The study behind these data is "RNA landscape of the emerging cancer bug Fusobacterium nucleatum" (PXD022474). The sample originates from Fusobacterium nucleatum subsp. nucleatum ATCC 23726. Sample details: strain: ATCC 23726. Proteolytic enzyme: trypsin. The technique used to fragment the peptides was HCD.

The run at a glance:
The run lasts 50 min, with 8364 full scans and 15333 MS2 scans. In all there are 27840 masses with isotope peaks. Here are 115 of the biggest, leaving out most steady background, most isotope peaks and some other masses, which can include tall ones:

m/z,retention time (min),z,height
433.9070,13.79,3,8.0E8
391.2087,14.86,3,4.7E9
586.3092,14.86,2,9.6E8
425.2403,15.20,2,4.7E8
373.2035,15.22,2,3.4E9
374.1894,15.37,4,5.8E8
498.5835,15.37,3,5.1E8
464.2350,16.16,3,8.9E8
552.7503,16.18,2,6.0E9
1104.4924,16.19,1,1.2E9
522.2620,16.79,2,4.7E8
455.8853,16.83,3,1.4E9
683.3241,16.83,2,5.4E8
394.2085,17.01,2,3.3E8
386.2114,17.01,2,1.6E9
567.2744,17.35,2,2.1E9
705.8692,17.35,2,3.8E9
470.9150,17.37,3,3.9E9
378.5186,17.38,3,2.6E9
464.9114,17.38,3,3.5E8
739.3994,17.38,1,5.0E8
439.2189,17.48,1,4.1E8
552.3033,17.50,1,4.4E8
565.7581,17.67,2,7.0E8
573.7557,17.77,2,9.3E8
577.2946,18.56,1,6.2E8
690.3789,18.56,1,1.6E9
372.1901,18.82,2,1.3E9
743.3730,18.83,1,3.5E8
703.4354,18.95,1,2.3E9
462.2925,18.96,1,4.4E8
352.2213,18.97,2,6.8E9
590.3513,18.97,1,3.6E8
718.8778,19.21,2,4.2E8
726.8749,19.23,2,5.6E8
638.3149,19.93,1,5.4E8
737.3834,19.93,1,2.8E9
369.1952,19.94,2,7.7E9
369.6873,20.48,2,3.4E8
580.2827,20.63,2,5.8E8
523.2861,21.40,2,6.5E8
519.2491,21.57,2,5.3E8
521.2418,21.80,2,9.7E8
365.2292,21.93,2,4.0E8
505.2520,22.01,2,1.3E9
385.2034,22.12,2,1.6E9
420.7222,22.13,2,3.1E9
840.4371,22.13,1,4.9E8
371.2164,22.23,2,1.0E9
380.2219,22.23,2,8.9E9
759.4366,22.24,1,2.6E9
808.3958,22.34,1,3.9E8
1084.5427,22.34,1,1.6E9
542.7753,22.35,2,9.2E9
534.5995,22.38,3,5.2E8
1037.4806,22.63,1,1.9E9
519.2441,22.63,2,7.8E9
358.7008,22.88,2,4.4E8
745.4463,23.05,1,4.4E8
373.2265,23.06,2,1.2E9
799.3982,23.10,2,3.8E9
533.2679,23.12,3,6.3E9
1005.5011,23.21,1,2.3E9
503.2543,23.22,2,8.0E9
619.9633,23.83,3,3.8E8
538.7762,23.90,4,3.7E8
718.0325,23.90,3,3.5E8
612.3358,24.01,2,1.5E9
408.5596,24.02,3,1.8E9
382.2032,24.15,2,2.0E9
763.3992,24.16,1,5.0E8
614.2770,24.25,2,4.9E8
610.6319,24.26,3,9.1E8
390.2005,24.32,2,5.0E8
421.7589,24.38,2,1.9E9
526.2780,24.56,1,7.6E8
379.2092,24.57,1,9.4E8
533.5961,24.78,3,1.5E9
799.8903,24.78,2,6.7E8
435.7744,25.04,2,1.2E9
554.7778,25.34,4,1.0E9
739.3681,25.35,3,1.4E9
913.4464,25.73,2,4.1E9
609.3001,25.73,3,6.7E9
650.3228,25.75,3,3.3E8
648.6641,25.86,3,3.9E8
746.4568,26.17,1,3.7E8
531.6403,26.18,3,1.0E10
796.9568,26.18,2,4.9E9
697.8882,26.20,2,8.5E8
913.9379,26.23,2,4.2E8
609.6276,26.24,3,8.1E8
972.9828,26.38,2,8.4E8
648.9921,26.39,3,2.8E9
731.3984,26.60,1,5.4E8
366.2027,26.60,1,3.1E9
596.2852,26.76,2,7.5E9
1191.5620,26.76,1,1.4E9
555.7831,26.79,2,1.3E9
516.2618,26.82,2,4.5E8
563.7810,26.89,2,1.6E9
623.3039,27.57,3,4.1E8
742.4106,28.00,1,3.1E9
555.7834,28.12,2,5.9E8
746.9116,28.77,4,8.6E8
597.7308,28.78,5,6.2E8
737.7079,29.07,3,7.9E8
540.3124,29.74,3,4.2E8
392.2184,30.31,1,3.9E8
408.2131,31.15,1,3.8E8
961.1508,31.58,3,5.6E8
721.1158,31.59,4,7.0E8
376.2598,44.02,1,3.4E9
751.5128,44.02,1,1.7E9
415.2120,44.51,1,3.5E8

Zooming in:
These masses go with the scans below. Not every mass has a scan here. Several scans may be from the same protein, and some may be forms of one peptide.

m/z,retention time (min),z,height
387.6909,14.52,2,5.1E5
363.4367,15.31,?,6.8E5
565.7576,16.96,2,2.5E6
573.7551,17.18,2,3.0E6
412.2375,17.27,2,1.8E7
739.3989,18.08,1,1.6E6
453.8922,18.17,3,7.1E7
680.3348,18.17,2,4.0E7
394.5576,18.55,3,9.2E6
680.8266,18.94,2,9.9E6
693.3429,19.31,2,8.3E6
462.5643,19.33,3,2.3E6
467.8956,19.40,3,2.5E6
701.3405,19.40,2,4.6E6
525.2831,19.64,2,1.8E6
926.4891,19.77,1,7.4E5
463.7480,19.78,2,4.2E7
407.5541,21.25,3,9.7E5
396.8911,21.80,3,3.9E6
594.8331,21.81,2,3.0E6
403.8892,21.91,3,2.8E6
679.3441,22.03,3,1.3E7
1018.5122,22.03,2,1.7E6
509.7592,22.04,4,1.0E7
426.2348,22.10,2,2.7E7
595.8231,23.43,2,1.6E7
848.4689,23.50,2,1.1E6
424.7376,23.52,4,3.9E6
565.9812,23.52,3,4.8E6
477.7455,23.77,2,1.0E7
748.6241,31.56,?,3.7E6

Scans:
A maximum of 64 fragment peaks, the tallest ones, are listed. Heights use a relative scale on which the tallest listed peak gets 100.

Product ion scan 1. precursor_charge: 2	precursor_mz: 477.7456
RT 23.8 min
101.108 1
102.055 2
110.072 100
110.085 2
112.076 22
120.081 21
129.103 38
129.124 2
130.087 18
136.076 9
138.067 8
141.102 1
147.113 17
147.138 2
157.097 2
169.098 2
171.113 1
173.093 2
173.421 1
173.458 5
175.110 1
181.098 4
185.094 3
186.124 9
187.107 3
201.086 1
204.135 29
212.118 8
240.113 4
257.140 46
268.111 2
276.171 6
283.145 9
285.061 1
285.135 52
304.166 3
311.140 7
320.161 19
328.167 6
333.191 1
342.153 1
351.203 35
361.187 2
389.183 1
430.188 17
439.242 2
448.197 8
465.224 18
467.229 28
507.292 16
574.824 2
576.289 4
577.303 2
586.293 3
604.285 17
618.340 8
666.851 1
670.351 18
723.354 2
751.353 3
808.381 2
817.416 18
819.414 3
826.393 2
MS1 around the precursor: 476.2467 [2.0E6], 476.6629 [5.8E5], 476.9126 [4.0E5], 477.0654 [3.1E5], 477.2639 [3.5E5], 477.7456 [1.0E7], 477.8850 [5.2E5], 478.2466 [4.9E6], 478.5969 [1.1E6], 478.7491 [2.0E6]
Possible sequences:
#1 HFYK[Formyl]FGK: 0.90
Protein: Major outer membrane protein (HMPREF0397_1003, D5RCR8)
Assignments: imm H 110.072, b2 285.135, a2 257.140, y1-H2O 129.103, y3 351.203, y2 204.135, internal FYK[Formyl] 467.229, imm F 120.081, internal YK[Formyl] 320.161, y6 817.416, y5 670.351, y1-NH3 130.087, b4 604.285, y1 147.113, b3-H2O 430.188, y4 507.292, internal FY-CO 283.145, y2-H2O 186.124, imm Y 136.076, b3 448.197, internal FY 311.140, internal K[Formyl]F-CO 276.171, a4 576.289, internal K[Formyl]F 304.166, b5 751.353, y2-NH3 187.107, internal K[Formyl]FG 361.187, b6 808.381, y3-H2O 333.191, imm K 101.108

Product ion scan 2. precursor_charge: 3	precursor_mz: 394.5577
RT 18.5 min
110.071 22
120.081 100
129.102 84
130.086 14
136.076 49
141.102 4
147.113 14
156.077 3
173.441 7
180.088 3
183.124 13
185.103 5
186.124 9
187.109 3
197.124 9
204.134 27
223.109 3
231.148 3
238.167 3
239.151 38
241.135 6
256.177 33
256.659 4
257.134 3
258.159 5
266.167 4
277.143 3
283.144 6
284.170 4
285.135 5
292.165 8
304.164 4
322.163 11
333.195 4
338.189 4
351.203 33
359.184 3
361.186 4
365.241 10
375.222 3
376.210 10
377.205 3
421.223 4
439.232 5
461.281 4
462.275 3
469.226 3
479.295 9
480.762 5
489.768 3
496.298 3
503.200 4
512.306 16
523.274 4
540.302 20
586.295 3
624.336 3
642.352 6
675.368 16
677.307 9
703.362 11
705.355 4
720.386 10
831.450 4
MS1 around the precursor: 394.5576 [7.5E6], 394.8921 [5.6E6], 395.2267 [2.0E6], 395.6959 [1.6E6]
Relative to scan 1, the neutral mass is about 227.17 Da heavier. Shared peaks include scan 1's y1, y2 and y3. Shifted by that mass: that scan's b4 to 831.450 (b6 here).
Possible sequences:
#1 VRHFYKFGK: 0.99
Protein: Major outer membrane protein (HMPREF0397_1003, D5RCR8)
Assignments: b2-NH3^2+ 120.081, y1-H2O 129.102, imm Y 136.076, b2-NH3 239.151, b2 256.177, y3 351.203, y2 204.134, imm H 110.071, b4 540.302, a5 675.368, a4 512.306, y1-NH3 130.086, y1 147.113, b5 703.362, a3 365.241, b3-NH3 376.210, y4 479.295, y2-H2O 186.124, b3^2+ 197.124, internal YK 292.165, y5 642.352, internal HF 285.135, internal FYK 439.232, b7-H2O^2+ 480.762, b6 831.450, b4-NH3 523.274, b3-H2O 375.222, b2-H2O 238.167, b7^2+ 489.768, y4-NH3 462.275, y2-NH3 187.109

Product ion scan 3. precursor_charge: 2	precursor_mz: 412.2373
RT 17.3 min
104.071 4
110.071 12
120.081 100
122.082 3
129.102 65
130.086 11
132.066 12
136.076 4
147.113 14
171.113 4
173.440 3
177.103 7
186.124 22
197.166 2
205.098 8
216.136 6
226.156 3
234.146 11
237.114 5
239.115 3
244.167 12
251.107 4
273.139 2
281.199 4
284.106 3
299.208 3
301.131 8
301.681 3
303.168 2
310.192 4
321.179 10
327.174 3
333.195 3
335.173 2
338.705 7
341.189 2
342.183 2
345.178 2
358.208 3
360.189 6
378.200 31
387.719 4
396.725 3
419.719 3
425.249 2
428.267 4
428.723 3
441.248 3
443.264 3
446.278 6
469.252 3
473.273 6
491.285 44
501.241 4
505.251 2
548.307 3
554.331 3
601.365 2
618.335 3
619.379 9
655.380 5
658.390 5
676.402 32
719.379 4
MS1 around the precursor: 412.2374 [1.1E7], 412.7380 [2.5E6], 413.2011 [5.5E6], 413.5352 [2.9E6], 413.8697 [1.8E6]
Possible sequences:
#1 FGKLGSSK: 0.99
Protein: Major outer membrane protein (HMPREF0397_1003, D5RCR8)
Assignments: imm F 120.081, y1-H2O 129.102, y5 491.285, y7 676.402, y4 378.200, internal GK 186.124, y1 147.113, y1-NH3 130.086, y2 234.146, y3 321.179, y6 619.379, b2 205.098, a2 177.103, y7^2+ 338.705, y5-H2O 473.273, y4-H2O 360.189, b4 446.278, y2-H2O 216.136, y7-H2O 658.390, y6^2+ 310.192, b4-H2O 428.267, internal LG 171.113, y6-NH3^2+ 301.681, b3 333.195, internal GKL 299.208, internal LGSS 345.178, y3-H2O 303.168, y6-H2O 601.365

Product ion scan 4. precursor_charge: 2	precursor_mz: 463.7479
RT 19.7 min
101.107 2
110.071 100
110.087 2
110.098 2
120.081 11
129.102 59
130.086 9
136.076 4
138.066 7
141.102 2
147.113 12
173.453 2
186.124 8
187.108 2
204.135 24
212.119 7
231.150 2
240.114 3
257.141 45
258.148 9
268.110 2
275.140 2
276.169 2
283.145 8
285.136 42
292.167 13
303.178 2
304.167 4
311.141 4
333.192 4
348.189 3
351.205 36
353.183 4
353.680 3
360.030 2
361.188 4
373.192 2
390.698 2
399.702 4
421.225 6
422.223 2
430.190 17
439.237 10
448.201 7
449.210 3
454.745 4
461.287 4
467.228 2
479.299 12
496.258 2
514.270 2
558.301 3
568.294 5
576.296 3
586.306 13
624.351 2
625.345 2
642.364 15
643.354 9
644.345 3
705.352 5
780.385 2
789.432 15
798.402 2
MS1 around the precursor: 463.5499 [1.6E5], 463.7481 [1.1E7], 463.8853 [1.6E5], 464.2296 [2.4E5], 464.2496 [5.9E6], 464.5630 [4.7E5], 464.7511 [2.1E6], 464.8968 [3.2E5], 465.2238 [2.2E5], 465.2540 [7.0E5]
Compared with scan 1, the neutral mass is about 28.00 Da lighter. The peaks in common include scan 1's b2, b3, y1, y2 and y3. Shifted by that mass: scan 1's b4 to 576.296, b6 to 780.385, y4 to 479.299, y5 to 642.364, y6 to 789.432.
Possible sequences:
#1 HFYKFGK: 0.99
Protein: Major outer membrane protein (HMPREF0397_1003, D5RCR8)
Assignments: imm H 110.071, y1-H2O 129.102, a2 257.141, b2 285.136, y3 351.205, y2 204.135, b3-H2O 430.190, y6 789.432, y5 642.364, internal FYKF 586.306, internal YK 292.167, y1 147.113, y4 479.299, imm F 120.081, internal FYK 439.237, y1-NH3 130.086, internal FY-CO 283.145, y2-H2O 186.124, b3 448.201, b5-H2O 705.352, p-H2O^2+ 454.745, internal FY 311.141, imm Y 136.076, b5-H2O^2+ 353.183, y4-H2O 461.287, y3-H2O 333.192, b4 576.296, y2-NH3 187.108, internal YKFG 496.258, b6 780.385, internal KF 276.169, imm K 101.107, b6^2+ 390.698

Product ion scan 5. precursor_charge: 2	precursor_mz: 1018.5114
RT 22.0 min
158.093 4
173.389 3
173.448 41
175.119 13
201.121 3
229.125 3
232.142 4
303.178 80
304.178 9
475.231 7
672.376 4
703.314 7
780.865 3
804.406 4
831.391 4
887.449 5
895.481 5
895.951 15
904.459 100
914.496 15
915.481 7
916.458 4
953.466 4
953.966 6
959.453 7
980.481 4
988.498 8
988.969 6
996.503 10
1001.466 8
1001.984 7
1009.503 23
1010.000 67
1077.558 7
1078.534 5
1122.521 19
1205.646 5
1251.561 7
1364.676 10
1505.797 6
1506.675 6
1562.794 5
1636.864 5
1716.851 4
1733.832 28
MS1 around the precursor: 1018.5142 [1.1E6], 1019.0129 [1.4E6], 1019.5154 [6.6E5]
Possible sequences:
#1 IDVTSRLEYKQNNGDAGR: 0.99
Protein: Major outer membrane protein (HMPREF0397_1003, D5RCR8)
Assignments: y16^2+ 904.459, y3 303.178, p-NH3^2+ 1010.000, b15 1733.832, p-H2O^2+ 1009.503, y10 1122.521, y16-NH3^2+ 895.951, b8 914.496, y1 175.119, y12 1364.676, y11 1251.561, y5 475.231, y9 959.453, b9 1077.558, y7 703.314, y17-NH3^2+ 13C 953.966, b10 1205.646, b15-NH3 1716.851, y14^2+ 804.406, y1-NH3 158.093, y17-NH3^2+ 953.466, b6 672.376, y2 232.142, a2 201.121

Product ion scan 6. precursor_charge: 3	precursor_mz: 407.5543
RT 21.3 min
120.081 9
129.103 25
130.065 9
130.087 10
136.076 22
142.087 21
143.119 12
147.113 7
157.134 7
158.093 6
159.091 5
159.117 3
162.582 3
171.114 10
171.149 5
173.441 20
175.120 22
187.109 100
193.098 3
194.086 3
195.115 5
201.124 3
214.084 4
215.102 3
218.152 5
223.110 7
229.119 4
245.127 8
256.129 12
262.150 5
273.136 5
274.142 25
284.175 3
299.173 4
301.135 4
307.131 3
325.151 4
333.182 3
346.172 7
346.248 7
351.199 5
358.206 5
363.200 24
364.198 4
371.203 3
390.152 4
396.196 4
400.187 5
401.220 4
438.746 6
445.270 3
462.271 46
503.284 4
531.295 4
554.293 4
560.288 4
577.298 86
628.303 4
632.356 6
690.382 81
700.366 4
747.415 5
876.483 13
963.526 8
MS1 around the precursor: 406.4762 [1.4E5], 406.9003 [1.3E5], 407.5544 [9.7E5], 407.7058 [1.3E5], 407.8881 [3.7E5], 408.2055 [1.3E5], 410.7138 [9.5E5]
Possible sequences:
#1 LGSSK[Carboxymethyl]IDVTSR: 0.75
Protein: Major outer membrane protein (HMPREF0397_1003, D5RCR8), if the peptide is right
Assignments: internal DV-CO 187.109, y5 577.298, y6 690.382, y4 462.271, internal SK[Carboxymethyl] 274.142, y3 363.200, y1 175.120, y7 876.483, a2 143.119, internal SK[Carboxymethyl]-H2O 256.129, b2 171.114, y8 963.526, y2-NH3 245.127, y3-NH3 346.172, y1-NH3 158.093, y7^2+ 438.746, y2 262.150, y10^2+ 554.293, internal ID 229.119, internal DV 215.102, internal VT 201.124

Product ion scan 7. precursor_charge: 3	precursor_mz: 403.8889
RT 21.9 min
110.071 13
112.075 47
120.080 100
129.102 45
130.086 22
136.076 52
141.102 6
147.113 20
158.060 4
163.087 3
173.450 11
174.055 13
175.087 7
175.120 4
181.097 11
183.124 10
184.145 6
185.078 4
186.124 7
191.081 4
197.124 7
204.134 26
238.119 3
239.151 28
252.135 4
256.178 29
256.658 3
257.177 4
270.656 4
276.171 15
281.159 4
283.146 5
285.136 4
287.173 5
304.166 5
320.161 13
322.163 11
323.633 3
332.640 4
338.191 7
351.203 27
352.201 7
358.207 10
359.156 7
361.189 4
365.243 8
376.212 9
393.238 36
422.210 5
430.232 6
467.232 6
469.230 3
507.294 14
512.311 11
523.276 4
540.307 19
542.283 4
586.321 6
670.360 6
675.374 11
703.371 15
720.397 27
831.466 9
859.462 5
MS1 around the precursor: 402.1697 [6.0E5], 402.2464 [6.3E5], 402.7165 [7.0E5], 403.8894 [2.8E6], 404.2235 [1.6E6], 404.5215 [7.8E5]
Against scan 2, the neutral mass is about 27.99 Da heavier. The peaks in common include scan 2's b2, b3^2+, b4, b5, y1, y2 and y3. Moved by the same mass: that scan's b6 to 859.462, y4 to 507.294, y5 to 670.360.
Possible sequences:
#1 VRHFYK[Formyl]FGK: 0.90
Protein: Major outer membrane protein (HMPREF0397_1003, D5RCR8)
Assignments: b2-NH3^2+ 120.080, imm Y 136.076, y1-H2O 129.102, b3 393.238, b2 256.178, b2-NH3 239.151, y3 351.203, y2 204.134, y1-NH3 130.086, y1 147.113, b4 540.307, internal K[Formyl]F-CO 276.171, b5 703.371, y4 507.294, imm H 110.071, internal YK[Formyl] 320.161, a4 512.311, a5 675.374, b3-NH3 376.212, a6 831.466, a3 365.243, b3^2+ 197.124, y2-H2O 186.124, y5 670.360, b6^2+ 430.232, internal FYK[Formyl] 467.232, internal K[Formyl]F 304.166, b6 859.462, b4-NH3 523.276, internal K[Formyl]FG 361.189, b4^2+ 270.656, internal HF 285.136, y7-NH3^2+ 469.230

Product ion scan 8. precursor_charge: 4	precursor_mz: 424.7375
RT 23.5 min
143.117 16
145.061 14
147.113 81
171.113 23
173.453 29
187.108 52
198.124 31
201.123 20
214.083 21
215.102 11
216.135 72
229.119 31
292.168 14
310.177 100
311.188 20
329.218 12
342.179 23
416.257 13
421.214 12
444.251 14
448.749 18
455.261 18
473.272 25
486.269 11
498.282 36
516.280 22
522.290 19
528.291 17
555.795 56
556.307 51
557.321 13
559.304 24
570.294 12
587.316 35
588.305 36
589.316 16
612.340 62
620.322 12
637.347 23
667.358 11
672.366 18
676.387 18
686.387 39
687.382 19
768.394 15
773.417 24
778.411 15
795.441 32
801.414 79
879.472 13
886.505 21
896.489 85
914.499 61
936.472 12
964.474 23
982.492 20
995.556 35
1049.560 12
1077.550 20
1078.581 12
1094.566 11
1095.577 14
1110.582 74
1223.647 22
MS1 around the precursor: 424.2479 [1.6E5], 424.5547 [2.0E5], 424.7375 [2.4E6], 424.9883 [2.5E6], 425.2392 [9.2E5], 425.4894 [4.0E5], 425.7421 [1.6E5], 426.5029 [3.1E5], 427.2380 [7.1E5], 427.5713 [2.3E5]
Possible sequences:
#1 LGSSKIDVTSRLEYK: 0.99
Protein: Major outer membrane protein (HMPREF0397_1003, D5RCR8)
Assignments: y2 310.177, y7 896.489, y1 147.113, y9 1110.582, internal SK 216.135, y10^2+ 612.340, y9^2+ 555.795, internal DV-CO 187.108, y8^2+ 498.282, y8 995.556, y6 795.441, internal SK-H2O 198.124, internal ID 229.119, b5 473.272, b2 171.113, y10 1223.647, internal VT 201.123, b5-H2O 455.261, y11^2+ 676.387, y7^2+ 448.749, y14^3+ 528.291, a2 143.117, y6-NH3 778.411, internal GS 145.061, y2-H2O 292.168, y7-NH3 879.472, internal SKI 329.218, y3-H2O 421.214, internal DV 215.102, internal SRLE 486.269

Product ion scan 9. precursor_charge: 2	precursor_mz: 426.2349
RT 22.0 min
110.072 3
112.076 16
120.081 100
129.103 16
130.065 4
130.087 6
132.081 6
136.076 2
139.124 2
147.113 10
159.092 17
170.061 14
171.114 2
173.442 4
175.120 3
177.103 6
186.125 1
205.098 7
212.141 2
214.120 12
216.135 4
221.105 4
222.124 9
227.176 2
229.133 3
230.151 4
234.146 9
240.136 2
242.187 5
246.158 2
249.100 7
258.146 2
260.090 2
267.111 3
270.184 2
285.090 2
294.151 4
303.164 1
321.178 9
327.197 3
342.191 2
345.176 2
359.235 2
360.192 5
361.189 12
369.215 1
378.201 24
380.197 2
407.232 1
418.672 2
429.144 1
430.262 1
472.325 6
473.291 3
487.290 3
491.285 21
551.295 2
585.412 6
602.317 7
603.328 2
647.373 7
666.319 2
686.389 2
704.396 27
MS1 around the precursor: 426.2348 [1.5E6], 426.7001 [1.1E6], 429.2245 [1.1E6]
Against scan 3, the neutral mass is about 28.00 Da heavier. Shared peaks include scan 3's b2, y1, y2, y3, y4 and y5. Moved by the same mass: that scan's b3 to 361.189, y6 to 647.373, y7 to 704.396.
Possible sequences:
#1 FGK[Formyl]LGSSK: 0.90
Protein: Major outer membrane protein (HMPREF0397_1003, D5RCR8)
Assignments: imm F 120.081, y7 704.396, y4 378.201, y5 491.285, y1-H2O 129.103, internal GK[Formyl] 214.120, b3 361.189, y1 147.113, y2 234.146, y3 321.178, y6 647.373, b2 205.098, a2 177.103, y1-NH3 130.087, y4-H2O 360.192, internal K[Formyl]L-CO 242.187, y2-H2O 216.135, y7-H2O 686.389, internal LG 171.114, internal K[Formyl]L 270.184, internal LGS-H2O 240.136, internal LGS 258.146, internal LGSS 345.176, internal GK[Formyl]-CO 186.125, y3-H2O 303.164

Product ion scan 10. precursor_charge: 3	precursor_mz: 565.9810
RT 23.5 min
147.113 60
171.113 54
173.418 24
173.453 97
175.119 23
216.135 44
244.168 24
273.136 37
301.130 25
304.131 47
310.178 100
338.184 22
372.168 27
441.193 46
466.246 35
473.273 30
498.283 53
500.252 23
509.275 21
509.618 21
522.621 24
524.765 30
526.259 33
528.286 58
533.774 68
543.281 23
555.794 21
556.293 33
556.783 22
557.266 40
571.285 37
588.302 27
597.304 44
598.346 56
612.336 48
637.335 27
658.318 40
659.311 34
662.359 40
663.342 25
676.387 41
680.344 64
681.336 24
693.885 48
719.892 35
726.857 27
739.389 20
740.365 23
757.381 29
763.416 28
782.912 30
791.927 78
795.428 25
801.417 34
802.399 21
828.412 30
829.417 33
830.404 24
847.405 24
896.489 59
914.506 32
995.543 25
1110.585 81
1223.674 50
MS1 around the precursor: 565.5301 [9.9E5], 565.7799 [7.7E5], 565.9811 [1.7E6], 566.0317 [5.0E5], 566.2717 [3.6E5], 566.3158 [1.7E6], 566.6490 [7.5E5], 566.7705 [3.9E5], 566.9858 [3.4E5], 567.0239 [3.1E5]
The same neutral mass as scan 8, in a different charge state and at about the same time. Shared peaks include scan 8's y8, y8^2+, y9, y9^2+, y10, y10^2+, y11^2+ and y14^3+.
Possible sequences:
#1 LGSSKIDVTSRLEYK: 0.99
Protein: Major outer membrane protein (HMPREF0397_1003, D5RCR8)
Assignments: y2 310.178, y9 1110.585, y14^2+ 791.927, y1 147.113, y7 896.489, y14^3+ 528.286, b2 171.113, y8^2+ 498.283, y10 1223.674, b13^2+ 693.885, y10^2+ 612.336, y11^2+ 676.387, y12^2+ 719.892, b5 473.273, y14-H2O^2+ 782.912, y13^2+ 763.416, y6 795.428, y8 995.543, y9^2+ 555.794

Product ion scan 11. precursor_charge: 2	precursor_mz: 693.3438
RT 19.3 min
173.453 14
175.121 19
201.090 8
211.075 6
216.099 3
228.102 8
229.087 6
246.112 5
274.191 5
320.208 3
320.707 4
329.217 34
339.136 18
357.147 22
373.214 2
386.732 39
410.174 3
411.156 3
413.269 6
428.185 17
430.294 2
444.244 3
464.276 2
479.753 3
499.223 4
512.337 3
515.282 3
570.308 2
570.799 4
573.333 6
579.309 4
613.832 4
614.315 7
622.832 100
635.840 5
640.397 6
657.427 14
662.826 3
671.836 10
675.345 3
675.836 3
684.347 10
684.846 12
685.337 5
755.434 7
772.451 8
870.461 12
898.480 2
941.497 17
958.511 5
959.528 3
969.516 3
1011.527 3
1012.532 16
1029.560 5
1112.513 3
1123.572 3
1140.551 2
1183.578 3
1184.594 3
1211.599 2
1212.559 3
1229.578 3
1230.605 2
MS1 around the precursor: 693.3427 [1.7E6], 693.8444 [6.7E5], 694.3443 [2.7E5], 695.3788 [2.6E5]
Possible sequences:
#1 [Delta:H(2)C(2)]-DSQAADDQVRVR: 0.85
Protein: Major outer membrane protein (HMPREF0397_1003, D5RCR8)
Assignments: y11^2+ 622.832, y6^2+ 386.732, b3 357.147, y1 175.121, b3-H2O 339.136, y8-NH3 941.497, b4 428.185, y9-NH3 1012.532, y5 657.427, y7-NH3 870.461, p-NH3^2+ 684.846, p-H2O^2+ 684.347, a2 201.090, y6 772.451, y11-NH3^2+ 614.315, y6-NH3 755.434, b2 229.087, y5-NH3 640.397, y3-NH3 413.269, b2-H2O 211.075, y9 1029.560, y2 274.191, y8 958.511, b5 499.223, y11-H2O^2+ 613.832, y10-NH3^2+ 570.799, y10^2+ 579.309, y9^2+ 515.282, a11 1183.578, b4-H2O 410.174, y8^2+ 479.753, internal SQ 216.099, b4-NH3 411.156, b10 1112.513, y4-NH3 512.337, y7^2+ 444.244, y9-H2O 1011.527, y10-H2O^2+ 570.308, b11 1211.599, y3 430.294

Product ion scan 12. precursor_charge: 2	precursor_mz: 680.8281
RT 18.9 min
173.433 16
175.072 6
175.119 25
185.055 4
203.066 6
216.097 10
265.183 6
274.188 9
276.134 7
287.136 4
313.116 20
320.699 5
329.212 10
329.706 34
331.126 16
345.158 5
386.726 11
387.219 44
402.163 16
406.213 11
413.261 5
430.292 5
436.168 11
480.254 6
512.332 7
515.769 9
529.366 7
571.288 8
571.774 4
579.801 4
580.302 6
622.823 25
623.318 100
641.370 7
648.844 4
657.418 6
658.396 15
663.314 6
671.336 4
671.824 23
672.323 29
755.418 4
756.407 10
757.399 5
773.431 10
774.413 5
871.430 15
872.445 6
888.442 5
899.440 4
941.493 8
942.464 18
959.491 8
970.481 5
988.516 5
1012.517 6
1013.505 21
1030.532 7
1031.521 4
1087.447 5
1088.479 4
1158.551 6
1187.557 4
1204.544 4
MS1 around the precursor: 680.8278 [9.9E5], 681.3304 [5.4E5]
Compared with scan 11, this peptide measures about 25.03 Da lighter. Shared peaks include that scan's y1, y2 and y3.
Possible sequences:
#1 DSQAADDQ[Deamidated]VRVR: 0.99
Protein: Major outer membrane protein (HMPREF0397_1003, D5RCR8)
Assignments: y11^2+ 623.318, y6^2+ 387.219, p-NH3^2+ 672.323, y1 175.119, p-H2O^2+ 671.824, y9-NH3 1013.505, b3-H2O 313.116, y8-NH3 942.464, b3 331.126, b4 402.163, y7-NH3 871.430, y5 658.396, y6 773.431, y6-NH3 756.407, internal SQ 216.097, y2 274.188, y9^2+ 515.769, y8-H2O 941.493, y8 959.491, y10-NH3^2+ 571.288, y4 529.366, y9 1030.532, y4-NH3 512.332, y5-NH3 641.370, b2 203.066, a2 175.072, y9-H2O 1012.517, y8^2+ 480.254, y3-NH3 413.261, y7 888.442, b10 1087.447, y3 430.292, y6-H2O 755.418, b2-H2O 185.055, internal SQA 287.136, y10^2+ 579.801

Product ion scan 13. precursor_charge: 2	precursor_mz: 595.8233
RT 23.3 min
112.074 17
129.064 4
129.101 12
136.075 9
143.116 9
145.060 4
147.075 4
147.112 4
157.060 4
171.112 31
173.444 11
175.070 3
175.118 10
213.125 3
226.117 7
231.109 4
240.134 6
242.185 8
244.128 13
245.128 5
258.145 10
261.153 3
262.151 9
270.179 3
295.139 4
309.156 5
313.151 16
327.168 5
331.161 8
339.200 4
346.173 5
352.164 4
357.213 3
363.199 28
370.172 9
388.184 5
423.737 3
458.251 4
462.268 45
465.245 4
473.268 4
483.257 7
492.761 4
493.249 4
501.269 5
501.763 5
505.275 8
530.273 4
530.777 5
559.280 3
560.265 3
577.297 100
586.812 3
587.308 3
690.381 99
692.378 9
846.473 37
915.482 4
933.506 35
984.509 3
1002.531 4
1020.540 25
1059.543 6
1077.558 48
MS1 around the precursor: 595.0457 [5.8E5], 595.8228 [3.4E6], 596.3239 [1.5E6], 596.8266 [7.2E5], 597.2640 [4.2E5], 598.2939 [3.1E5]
Possible sequences:
#1 LGSSK[Formyl]IDVTSR: 0.90
Protein: Major outer membrane protein (HMPREF0397_1003, D5RCR8)
Assignments: y5 577.297, y6 690.381, y10 1077.558, y4 462.268, y7 846.473, y8 933.506, b2 171.112, y3 363.199, y9 1020.540, internal SSK[Formyl]-H2O 313.151, internal SK[Formyl] 244.128, b3 258.145, y1 175.118, a2 143.116, y2 262.151, internal SSK[Formyl] 331.161, internal K[Formyl]I-CO 242.185, internal SK[Formyl]-H2O 226.117, b5-H2O 483.257, b3-H2O 240.134, y10-H2O 1059.543, y9-H2O^2+ 501.763, y2-NH3 245.128, internal GSSK[Formyl] 388.184, b5 501.269, b4-H2O 327.168, y3-NH3 346.173, y10-NH3^2+ 530.777, y10-H2O^2+ 530.273, b9^2+ 465.245, y8-H2O 915.482, internal GS 145.060, y8-H2O^2+ 458.251, internal SS-CO 147.075, internal SS-H2O 157.060, y9-H2O 1002.531, p-NH3^2+ 587.308, y5-H2O 559.280, internal SS 175.070, y7^2+ 423.737, internal K[Formyl]I 270.179, internal SK[Formyl]I 357.213, y5-NH3 560.265, p-H2O^2+ 586.812

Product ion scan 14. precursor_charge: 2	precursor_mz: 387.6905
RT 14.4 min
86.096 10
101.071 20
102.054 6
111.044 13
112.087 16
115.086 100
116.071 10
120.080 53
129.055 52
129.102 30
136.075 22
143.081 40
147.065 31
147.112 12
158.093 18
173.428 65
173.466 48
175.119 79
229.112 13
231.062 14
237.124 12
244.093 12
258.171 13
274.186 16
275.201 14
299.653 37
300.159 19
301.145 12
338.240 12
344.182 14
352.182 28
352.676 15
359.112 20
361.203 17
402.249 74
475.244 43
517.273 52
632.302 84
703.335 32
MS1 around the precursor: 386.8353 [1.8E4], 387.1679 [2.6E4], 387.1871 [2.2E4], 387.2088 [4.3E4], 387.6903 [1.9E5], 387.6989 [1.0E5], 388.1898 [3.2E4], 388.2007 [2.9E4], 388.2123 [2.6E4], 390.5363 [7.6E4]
Possible sequences:
#1 AADDQVR: 0.99
Protein: Major outer membrane protein (HMPREF0397_1003, D5RCR8)
Assignments: a2 115.086, y5 632.302, y1 175.119, y3 402.249, y4 517.273, b2 143.081, y6 703.335, imm Q 101.071, y1-NH3 158.093, imm R-NH3 112.087, y2 274.186, internal DD 231.062, internal DQ 244.093

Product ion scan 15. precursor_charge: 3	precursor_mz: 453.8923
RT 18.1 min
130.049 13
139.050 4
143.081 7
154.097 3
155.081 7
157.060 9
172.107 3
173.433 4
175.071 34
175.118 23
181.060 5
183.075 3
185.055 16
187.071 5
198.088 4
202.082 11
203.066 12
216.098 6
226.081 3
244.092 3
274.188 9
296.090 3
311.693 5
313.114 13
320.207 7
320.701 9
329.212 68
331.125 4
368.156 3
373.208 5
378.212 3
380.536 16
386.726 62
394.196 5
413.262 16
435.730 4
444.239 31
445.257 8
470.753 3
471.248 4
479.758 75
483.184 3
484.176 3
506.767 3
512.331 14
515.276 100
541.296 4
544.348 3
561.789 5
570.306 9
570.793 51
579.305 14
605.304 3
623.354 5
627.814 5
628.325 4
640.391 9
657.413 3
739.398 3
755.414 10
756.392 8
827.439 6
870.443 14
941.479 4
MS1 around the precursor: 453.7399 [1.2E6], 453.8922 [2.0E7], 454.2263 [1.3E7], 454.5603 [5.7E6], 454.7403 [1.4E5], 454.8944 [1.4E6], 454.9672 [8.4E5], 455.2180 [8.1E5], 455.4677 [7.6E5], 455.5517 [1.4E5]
Relative to scan 12, this peptide measures about 0.99 Da lighter. Recurring here: scan 12's b2, b3, y1 and y2. Shifted by that mass, divided by the ion's charge: that scan's y5 to 657.413, y6^2+ to 386.726, y8^2+ to 479.758, y9^2+ to 515.276, y10^2+ to 579.305.
Possible sequences:
#1 DSQAADDQVRVR: 0.99
Protein: Major outer membrane protein (HMPREF0397_1003, D5RCR8)
Assignments: y9^2+ 515.276, y8^2+ 479.758, y5^2+ 329.212, y6^2+ 386.726, y10-NH3^2+ 570.793, a2 175.071, y7^2+ 444.239, y1 175.118, b2-H2O 185.055, y3-NH3 413.262, y4-NH3 512.331, y10^2+ 579.305, y7-NH3 870.443, b3-H2O 313.114, b2 203.066, y6-NH3 755.414, y5-NH3 640.391, y5-NH3^2+ 320.701, y10-H2O^2+ 570.306, y2 274.188, internal AA 143.081, internal SQ 216.098, internal AD 187.071, y7-NH3^2+ 435.730, y8-NH3 941.479, b3 331.125, y8-NH3^2+ 471.248, internal SQ-H2O 198.088, internal DQ 244.092, y5 657.413, y9-NH3^2+ 506.767, y8-H2O^2+ 470.753, y6-NH3^2+ 378.212

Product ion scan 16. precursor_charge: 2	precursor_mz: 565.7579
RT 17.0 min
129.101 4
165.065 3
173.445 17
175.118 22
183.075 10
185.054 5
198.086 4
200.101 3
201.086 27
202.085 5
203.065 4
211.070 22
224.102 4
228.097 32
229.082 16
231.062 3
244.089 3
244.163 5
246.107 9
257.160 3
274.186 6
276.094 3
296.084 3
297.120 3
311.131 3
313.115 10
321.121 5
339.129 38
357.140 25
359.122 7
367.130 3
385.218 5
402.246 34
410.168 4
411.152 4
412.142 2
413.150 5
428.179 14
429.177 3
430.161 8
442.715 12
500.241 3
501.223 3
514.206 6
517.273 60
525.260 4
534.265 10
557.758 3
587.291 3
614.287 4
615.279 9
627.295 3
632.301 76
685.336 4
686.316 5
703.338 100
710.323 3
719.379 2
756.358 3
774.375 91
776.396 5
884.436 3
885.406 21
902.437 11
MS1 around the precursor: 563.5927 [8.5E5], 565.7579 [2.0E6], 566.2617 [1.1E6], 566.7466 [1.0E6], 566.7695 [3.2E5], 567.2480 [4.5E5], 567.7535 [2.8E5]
Compared with scan 11, this peptide measures about 255.17 Da lighter. The peaks in common include scan 11's b2, b3, b4, y1 and y2. Shifted by that mass: scan 11's y5 to 402.246 (y3 here), y6 to 517.273 (y4 here), y8 to 703.338 (y6 here), y9 to 774.375 (y7 here).
Possible sequences:
#1 [Delta:H(2)C(2)]-DSQAADDQVR: 0.85
Protein: Major outer membrane protein (HMPREF0397_1003, D5RCR8)
Assignments: y6 703.338, y7 774.375, y5 632.301, y4 517.273, b3-H2O 339.129, y3 402.246, a2 201.086, b3 357.140, y1 175.118, b2-H2O 211.070, y8-NH3 885.406, b2 229.082, b4 428.179, y8-H2O^2+ 442.715, y8 902.437, y5-NH3 615.279, internal DDQ 359.122, y2 274.186, y3-NH3 385.218, y6-NH3 686.316, internal DD-CO 203.065, b4-NH3 411.152, b4-H2O 410.168, y5-H2O 614.287, y4-NH3 500.241, internal QA 200.101, internal DD 231.062, y7-H2O 756.358, y2-NH3 257.160

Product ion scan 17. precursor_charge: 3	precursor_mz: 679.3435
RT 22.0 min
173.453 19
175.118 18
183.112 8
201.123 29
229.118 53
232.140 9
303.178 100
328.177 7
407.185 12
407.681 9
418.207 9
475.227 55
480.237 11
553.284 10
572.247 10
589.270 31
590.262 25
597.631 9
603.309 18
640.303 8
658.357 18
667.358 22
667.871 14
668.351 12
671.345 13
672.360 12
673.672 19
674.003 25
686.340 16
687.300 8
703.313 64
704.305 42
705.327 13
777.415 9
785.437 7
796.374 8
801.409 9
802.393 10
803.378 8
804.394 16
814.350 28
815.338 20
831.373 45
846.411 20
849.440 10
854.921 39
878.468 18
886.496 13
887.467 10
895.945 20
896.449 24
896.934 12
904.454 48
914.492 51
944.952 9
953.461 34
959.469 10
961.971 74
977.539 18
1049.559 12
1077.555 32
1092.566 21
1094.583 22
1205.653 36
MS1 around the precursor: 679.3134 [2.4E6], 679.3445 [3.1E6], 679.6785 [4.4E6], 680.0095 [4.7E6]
Same neutral mass as scan 5, in a different charge state and at about the same time. Recurring here: scan 5's y1, y2, y3, y5, y7, y9, y14^2+ and y16^2+.
Possible sequences:
#1 IDVTSRLEYKQNNGDAGR: 0.99
Protein: Major outer membrane protein (HMPREF0397_1003, D5RCR8)
Assignments: y3 303.178, y17^2+ 961.971, y7 703.313, y5 475.227, b2 229.118, b8 914.492, y16^2+ 904.454, y8 831.373, y15^2+ 854.921, b10 1205.653, y17-NH3^2+ 953.461, b9 1077.555, y6 589.270, a2 201.123, y8-NH3 814.350, p-NH3^3+ 13C 674.003, y16-NH3^2+ 13C 896.449, b11^2+ 667.358, y15-NH3^2+ 846.411, y16-NH3^2+ 895.945, p-NH3^3+ 673.672, b11-H2O^2+ 658.357, y1 175.118, y16^3+ 603.309, y14^2+ 804.394, a8 886.496, b6 672.360, a9 1049.559, y8-H2O^2+ 407.185, y9^2+ 480.237, y9 959.469, y6-NH3 572.247, y4 418.207, y8-NH3^2+ 407.681, y2 232.140, b14-NH3^2+ 801.409, b6-NH3^2+ 328.177

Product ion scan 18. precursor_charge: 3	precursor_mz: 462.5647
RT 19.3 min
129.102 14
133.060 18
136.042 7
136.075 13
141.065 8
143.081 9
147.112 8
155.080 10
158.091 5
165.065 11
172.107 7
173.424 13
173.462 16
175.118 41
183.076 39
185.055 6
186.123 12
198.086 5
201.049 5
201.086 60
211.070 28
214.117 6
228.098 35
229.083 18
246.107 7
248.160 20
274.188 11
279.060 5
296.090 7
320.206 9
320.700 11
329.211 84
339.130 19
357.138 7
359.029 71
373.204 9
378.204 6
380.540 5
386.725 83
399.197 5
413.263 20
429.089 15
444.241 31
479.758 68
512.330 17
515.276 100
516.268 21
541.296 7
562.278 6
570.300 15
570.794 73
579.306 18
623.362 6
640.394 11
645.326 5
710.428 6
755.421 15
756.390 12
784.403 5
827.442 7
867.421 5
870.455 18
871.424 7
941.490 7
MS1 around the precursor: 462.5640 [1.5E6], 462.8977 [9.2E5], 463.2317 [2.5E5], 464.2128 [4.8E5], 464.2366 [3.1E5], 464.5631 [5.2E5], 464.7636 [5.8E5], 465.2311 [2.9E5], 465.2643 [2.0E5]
The same neutral mass as scan 11, in a different charge state and at about the same time. Recurring here: that scan's b3, y1, y2, y6^2+, y7^2+, y8^2+, y9^2+ and y10^2+.
Possible sequences:
#1 [Delta:H(2)C(2)]-DSQAADDQVRVR: 0.90
Protein: Major outer membrane protein (HMPREF0397_1003, D5RCR8)
Assignments: y9^2+ 515.276, y5^2+ 329.211, y6^2+ 386.725, y10-NH3^2+ 570.794, y8^2+ 479.758, a2 201.086, y1 175.118, y7^2+ 444.241, b2-H2O 211.070, y3-NH3 413.263, b3-H2O 339.130, b2 229.083, y10^2+ 579.306, y4-NH3 512.330, y10-H2O^2+ 570.300, y6-NH3 755.421, y5-NH3 640.394, y2 274.188, y5-NH3^2+ 320.700, internal AA 143.081, y8-NH3 941.490, b3 357.138, y1-NH3 158.091

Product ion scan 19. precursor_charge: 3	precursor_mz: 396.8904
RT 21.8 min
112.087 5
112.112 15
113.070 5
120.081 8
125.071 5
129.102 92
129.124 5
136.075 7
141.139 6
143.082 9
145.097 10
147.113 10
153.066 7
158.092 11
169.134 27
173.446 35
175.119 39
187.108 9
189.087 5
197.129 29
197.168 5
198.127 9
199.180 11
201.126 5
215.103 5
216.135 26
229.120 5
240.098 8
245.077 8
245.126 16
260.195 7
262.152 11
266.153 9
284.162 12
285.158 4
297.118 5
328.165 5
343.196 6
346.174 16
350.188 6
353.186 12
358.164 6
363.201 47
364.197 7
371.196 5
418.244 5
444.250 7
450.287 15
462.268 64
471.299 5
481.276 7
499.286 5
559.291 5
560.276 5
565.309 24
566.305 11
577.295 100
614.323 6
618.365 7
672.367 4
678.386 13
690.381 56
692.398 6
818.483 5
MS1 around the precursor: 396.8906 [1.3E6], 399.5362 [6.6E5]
Against scan 13, the neutral mass is about 1.98 Da lighter. The peaks in common include that scan's y1, y2, y3, y4, y5 and y6. Shifted by that mass: that scan's b5 to 499.286.
Possible sequences:
#1 [Delta:H(2)C(2)]-LGSSKIDVTSR: 0.90
Protein: Major outer membrane protein (HMPREF0397_1003, D5RCR8)
Assignments: y5 577.295, y4 462.268, y6 690.381, y3 363.201, y1 175.119, b2 197.129, a2 169.134, internal SK 216.135, y3-NH3 346.174, y2-NH3 245.126, a1 112.112, b4-H2O 353.186, b3 284.162, y2 262.152, y1-NH3 158.092, internal DV-CO 187.108, b3-H2O 266.153, b5-H2O 481.276, a4 343.196, internal VT 201.126, y5-H2O 559.291, internal ID 229.120, internal TS 189.087, internal DV 215.103, y7 818.483, b5 499.286, imm R-NH3 112.087, y5-NH3 560.276, b4 371.196, y6-H2O 672.367

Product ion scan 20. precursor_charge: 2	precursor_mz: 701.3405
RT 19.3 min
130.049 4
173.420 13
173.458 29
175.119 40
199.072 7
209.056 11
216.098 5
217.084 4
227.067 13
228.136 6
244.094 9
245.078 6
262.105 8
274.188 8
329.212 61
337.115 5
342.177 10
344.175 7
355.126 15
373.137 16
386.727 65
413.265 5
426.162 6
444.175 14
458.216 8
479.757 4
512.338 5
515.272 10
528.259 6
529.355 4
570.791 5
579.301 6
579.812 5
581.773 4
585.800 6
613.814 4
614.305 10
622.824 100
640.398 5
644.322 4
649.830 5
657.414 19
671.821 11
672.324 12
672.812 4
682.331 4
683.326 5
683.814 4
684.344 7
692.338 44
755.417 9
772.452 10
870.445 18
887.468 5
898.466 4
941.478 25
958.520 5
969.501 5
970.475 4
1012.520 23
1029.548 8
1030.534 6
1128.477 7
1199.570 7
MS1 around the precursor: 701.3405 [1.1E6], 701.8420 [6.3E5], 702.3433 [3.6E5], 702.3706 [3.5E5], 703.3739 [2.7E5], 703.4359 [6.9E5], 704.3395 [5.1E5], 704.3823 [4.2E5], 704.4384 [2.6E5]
Compared with scan 15, the neutral mass is about 42.01 Da heavier. Shared peaks include that scan's y1, y2, y5, y6^2+, y8^2+, y9^2+ and y10^2+. Moved by the same mass: scan 15's b2 to 245.078, b3 to 373.137.
Possible sequences:
#1 [Acetyl]-DSQAADDQVRVR: 0.85
Protein: Major outer membrane protein (HMPREF0397_1003, D5RCR8)
Assignments: y11^2+ 622.824, y6^2+ 386.727, p-H2O^2+ 692.338, y1 175.119, y8-NH3 941.478, y9-NH3 1012.520, y5 657.414, y7-NH3 870.445, b3 373.137, b3-H2O 355.126, b4 444.175, b2-H2O 227.067, y6 772.452, y11-NH3^2+ 614.305, y9^2+ 515.272, y6-NH3 755.417, internal DQ 244.094, y2 274.188, y9 1029.548, b10 1128.477, internal QV 228.136, y10^2+ 579.301, b2 245.078, b4-H2O 426.162, y8 958.520, y5-NH3 640.398, internal SQ 216.098, y3-NH3 413.265, y4-NH3 512.338, y10-NH3^2+ 570.791, y7 887.468, y11-H2O^2+ 613.814, y4 529.355, y8^2+ 479.757, a2 217.084, a1 130.049

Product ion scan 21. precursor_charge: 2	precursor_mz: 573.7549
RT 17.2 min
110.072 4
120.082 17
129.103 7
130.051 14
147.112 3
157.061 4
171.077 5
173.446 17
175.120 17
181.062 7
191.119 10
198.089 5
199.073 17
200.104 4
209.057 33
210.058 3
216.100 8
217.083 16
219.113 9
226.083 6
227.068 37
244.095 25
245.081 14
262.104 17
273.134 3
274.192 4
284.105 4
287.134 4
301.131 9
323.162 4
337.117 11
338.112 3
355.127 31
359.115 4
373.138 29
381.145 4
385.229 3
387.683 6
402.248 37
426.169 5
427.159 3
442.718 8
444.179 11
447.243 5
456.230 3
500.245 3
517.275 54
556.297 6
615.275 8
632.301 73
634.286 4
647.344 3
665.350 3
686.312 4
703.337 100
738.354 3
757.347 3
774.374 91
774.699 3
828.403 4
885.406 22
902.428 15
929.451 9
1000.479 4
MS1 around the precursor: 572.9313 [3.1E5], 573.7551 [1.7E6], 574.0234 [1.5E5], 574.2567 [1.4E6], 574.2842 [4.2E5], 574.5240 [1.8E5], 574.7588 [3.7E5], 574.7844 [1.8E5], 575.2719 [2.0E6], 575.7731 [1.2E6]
Compared with scan 20, the neutral mass is about 255.17 Da lighter. Recurring here: that scan's b2, b3, b4, y1 and y2. Shifted by that mass: scan 20's y5 to 402.248 (y3 here), y6 to 517.275 (y4 here), y7 to 632.301 (y5 here), y8 to 703.337 (y6 here), y9 to 774.374 (y7 here).
Possible sequences:
#1 [Acetyl]-DSQAADDQVR: 0.90
Protein: Major outer membrane protein (HMPREF0397_1003, D5RCR8)
Assignments: y6 703.337, y7 774.374, y5 632.301, y4 517.275, b2-H2O 227.068, y3 402.248, b3-H2O 355.127, b3 373.138, internal DQ 244.095, y8-NH3 885.406, y1 175.120, a2 217.083, y8 902.428, a1 130.051, b2 245.081, b4 444.179, internal SQ 216.100, y5-NH3 615.275, y8-H2O^2+ 442.718, y7^2+ 387.683, b4-H2O 426.169, internal SQ-H2O 198.089, internal QA 200.104, y2 274.192, y6-NH3 686.312, internal SQA 287.134, y7-NH3 757.347, y4-NH3 500.245

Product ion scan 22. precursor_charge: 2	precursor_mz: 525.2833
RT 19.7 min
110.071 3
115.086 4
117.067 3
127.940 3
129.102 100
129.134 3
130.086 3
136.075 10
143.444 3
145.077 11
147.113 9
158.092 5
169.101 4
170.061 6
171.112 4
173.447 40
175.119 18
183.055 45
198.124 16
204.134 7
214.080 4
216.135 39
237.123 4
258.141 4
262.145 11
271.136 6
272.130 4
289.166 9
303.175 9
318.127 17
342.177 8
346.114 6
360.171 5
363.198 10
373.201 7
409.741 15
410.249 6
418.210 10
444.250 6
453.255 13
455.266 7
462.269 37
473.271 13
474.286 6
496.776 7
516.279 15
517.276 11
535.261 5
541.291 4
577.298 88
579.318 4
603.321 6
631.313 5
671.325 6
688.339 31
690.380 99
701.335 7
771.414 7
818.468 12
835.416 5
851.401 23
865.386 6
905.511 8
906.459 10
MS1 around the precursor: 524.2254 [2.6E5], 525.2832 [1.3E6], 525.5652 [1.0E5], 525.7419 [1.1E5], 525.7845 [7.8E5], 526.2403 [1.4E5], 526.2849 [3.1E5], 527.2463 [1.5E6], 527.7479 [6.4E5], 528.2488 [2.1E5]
Relative to scan 19, the neutral mass is about 139.10 Da lighter. Shared peaks include scan 19's y1, y3, y4, y5, y6 and y7.
Possible sequences:
#1 GSSKIDVTSR: 0.99
Protein: Major outer membrane protein (HMPREF0397_1003, D5RCR8)
Assignments: y6 690.380, y5 577.298, internal SK 216.135, y4 462.269, y1 175.119, internal SK-H2O 198.124, y7^2+ 409.741, p-H2O^2+ 516.279, y8^2+ 453.255, b5 473.271, y7 818.468, y3 363.198, b4-H2O 342.177, y8 905.511, y9^2+ 496.776, b5-H2O 455.266, y4-H2O 444.250, y1-NH3 158.092, b3-H2O 214.080, a2 117.067

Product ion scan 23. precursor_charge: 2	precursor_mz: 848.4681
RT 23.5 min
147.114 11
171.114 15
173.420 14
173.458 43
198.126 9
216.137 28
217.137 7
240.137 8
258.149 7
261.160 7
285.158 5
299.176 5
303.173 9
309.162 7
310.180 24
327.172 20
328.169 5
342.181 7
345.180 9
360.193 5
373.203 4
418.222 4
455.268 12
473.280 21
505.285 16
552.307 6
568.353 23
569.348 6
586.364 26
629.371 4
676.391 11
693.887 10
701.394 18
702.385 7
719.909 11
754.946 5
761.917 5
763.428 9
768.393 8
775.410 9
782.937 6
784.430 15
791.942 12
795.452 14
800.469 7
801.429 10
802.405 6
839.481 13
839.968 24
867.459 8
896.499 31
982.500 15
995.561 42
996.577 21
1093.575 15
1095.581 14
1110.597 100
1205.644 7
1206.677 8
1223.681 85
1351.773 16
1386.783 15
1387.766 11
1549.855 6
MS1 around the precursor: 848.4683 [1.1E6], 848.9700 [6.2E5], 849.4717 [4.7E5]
The same neutral mass as scan 10, in a different charge state and at about the same time. Shared peaks include scan 10's y7, y8, y9, y10, y11^2+, y12^2+, y13^2+ and y14^2+.
Possible sequences:
#1 LGSSKIDVTSRLEYK: 0.99
Protein: Major outer membrane protein (HMPREF0397_1003, D5RCR8)
Assignments: y9 1110.597, y10 1223.681, y8 995.561, y7 896.499, internal SK 216.137, b6 586.364, y2 310.180, p-NH3^2+ 839.968, b6-H2O 568.353, b5 473.280, b4-H2O 327.172, b7 701.394, y11 1351.773, b2 171.114, b13 1386.783, y9-NH3 1093.575, y6 795.452, p-H2O^2+ 839.481, b5-H2O 455.268, y14^2+ 791.942, y11^2+ 676.391, y12^2+ 719.909, y1 147.114, b13^2+ 693.887, internal SK-H2O 198.126, b14^2+ 775.410, y13^2+ 763.428, internal SSK 303.173, b4 345.180, b3-H2O 240.137, y10-NH3 1206.677, b8 800.469, b3 258.149, y4 552.307, b6-NH3 569.348, y14-H2O^2+ 782.937, b14 1549.855, internal SSK-H2O 285.158, internal GSSK 360.193, b12^2+ 629.371

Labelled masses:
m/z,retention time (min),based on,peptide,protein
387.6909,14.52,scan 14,AADDQVR,Major outer membrane protein (D5RCR8)
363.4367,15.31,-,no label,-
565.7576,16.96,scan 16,[Delta:H(2)C(2)]-DSQAADDQVR,Major outer membrane protein (D5RCR8)
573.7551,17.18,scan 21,[Acetyl]-DSQAADDQVR,Major outer membrane protein (D5RCR8)
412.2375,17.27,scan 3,FGKLGSSK,Major outer membrane protein (D5RCR8)
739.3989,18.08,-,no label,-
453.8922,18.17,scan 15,DSQAADDQVRVR,Major outer membrane protein (D5RCR8)
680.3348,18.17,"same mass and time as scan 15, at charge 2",DSQAADDQVRVR,Major outer membrane protein (D5RCR8)
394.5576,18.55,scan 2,VRHFYKFGK,Major outer membrane protein (D5RCR8)
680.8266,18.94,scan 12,DSQAADDQ[Deamidated]VRVR,Major outer membrane protein (D5RCR8)
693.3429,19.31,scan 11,[Delta:H(2)C(2)]-DSQAADDQVRVR,Major outer membrane protein (D5RCR8)
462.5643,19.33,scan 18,[Delta:H(2)C(2)]-DSQAADDQVRVR,Major outer membrane protein (D5RCR8)
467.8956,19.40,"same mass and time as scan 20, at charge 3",[Acetyl]-DSQAADDQVRVR,Major outer membrane protein (D5RCR8)
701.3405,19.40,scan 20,[Acetyl]-DSQAADDQVRVR,Major outer membrane protein (D5RCR8)
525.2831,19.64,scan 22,GSSKIDVTSR,Major outer membrane protein (D5RCR8)
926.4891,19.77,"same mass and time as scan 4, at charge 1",HFYKFGK,Major outer membrane protein (D5RCR8)
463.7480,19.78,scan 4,HFYKFGK,Major outer membrane protein (D5RCR8)
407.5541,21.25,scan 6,LGSSK[Carboxymethyl]IDVTSR (uncertain),"Major outer membrane protein (D5RCR8), if the peptide is right"
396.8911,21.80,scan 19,[Delta:H(2)C(2)]-LGSSKIDVTSR,Major outer membrane protein (D5RCR8)
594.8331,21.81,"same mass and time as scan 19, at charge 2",[Delta:H(2)C(2)]-LGSSKIDVTSR,Major outer membrane protein (D5RCR8)
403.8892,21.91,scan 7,VRHFYK[Formyl]FGK,Major outer membrane protein (D5RCR8)
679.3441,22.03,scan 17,IDVTSRLEYKQNNGDAGR,Major outer membrane protein (D5RCR8)
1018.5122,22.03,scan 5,IDVTSRLEYKQNNGDAGR,Major outer membrane protein (D5RCR8)
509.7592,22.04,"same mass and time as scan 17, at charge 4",IDVTSRLEYKQNNGDAGR,Major outer membrane protein (D5RCR8)
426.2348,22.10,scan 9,FGK[Formyl]LGSSK,Major outer membrane protein (D5RCR8)
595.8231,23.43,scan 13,LGSSK[Formyl]IDVTSR,Major outer membrane protein (D5RCR8)
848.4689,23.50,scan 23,LGSSKIDVTSRLEYK,Major outer membrane protein (D5RCR8)
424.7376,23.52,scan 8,LGSSKIDVTSRLEYK,Major outer membrane protein (D5RCR8)
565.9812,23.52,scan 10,LGSSKIDVTSRLEYK,Major outer membrane protein (D5RCR8)
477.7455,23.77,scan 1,HFYK[Formyl]FGK,Major outer membrane protein (D5RCR8)
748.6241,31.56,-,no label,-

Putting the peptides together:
- Scans 1, 2, 3, 4, 5, 7, 8, 9, 10, 11, 12, 13, 14, 15, 16, 17, 18, 19, 20, 21, 22 and 23: 10 peptides of Major outer membrane protein (HMPREF0397_1003, D5RCR8). These scans cover residues 123-164 of its 368 residues. Scan 6 may belong here too.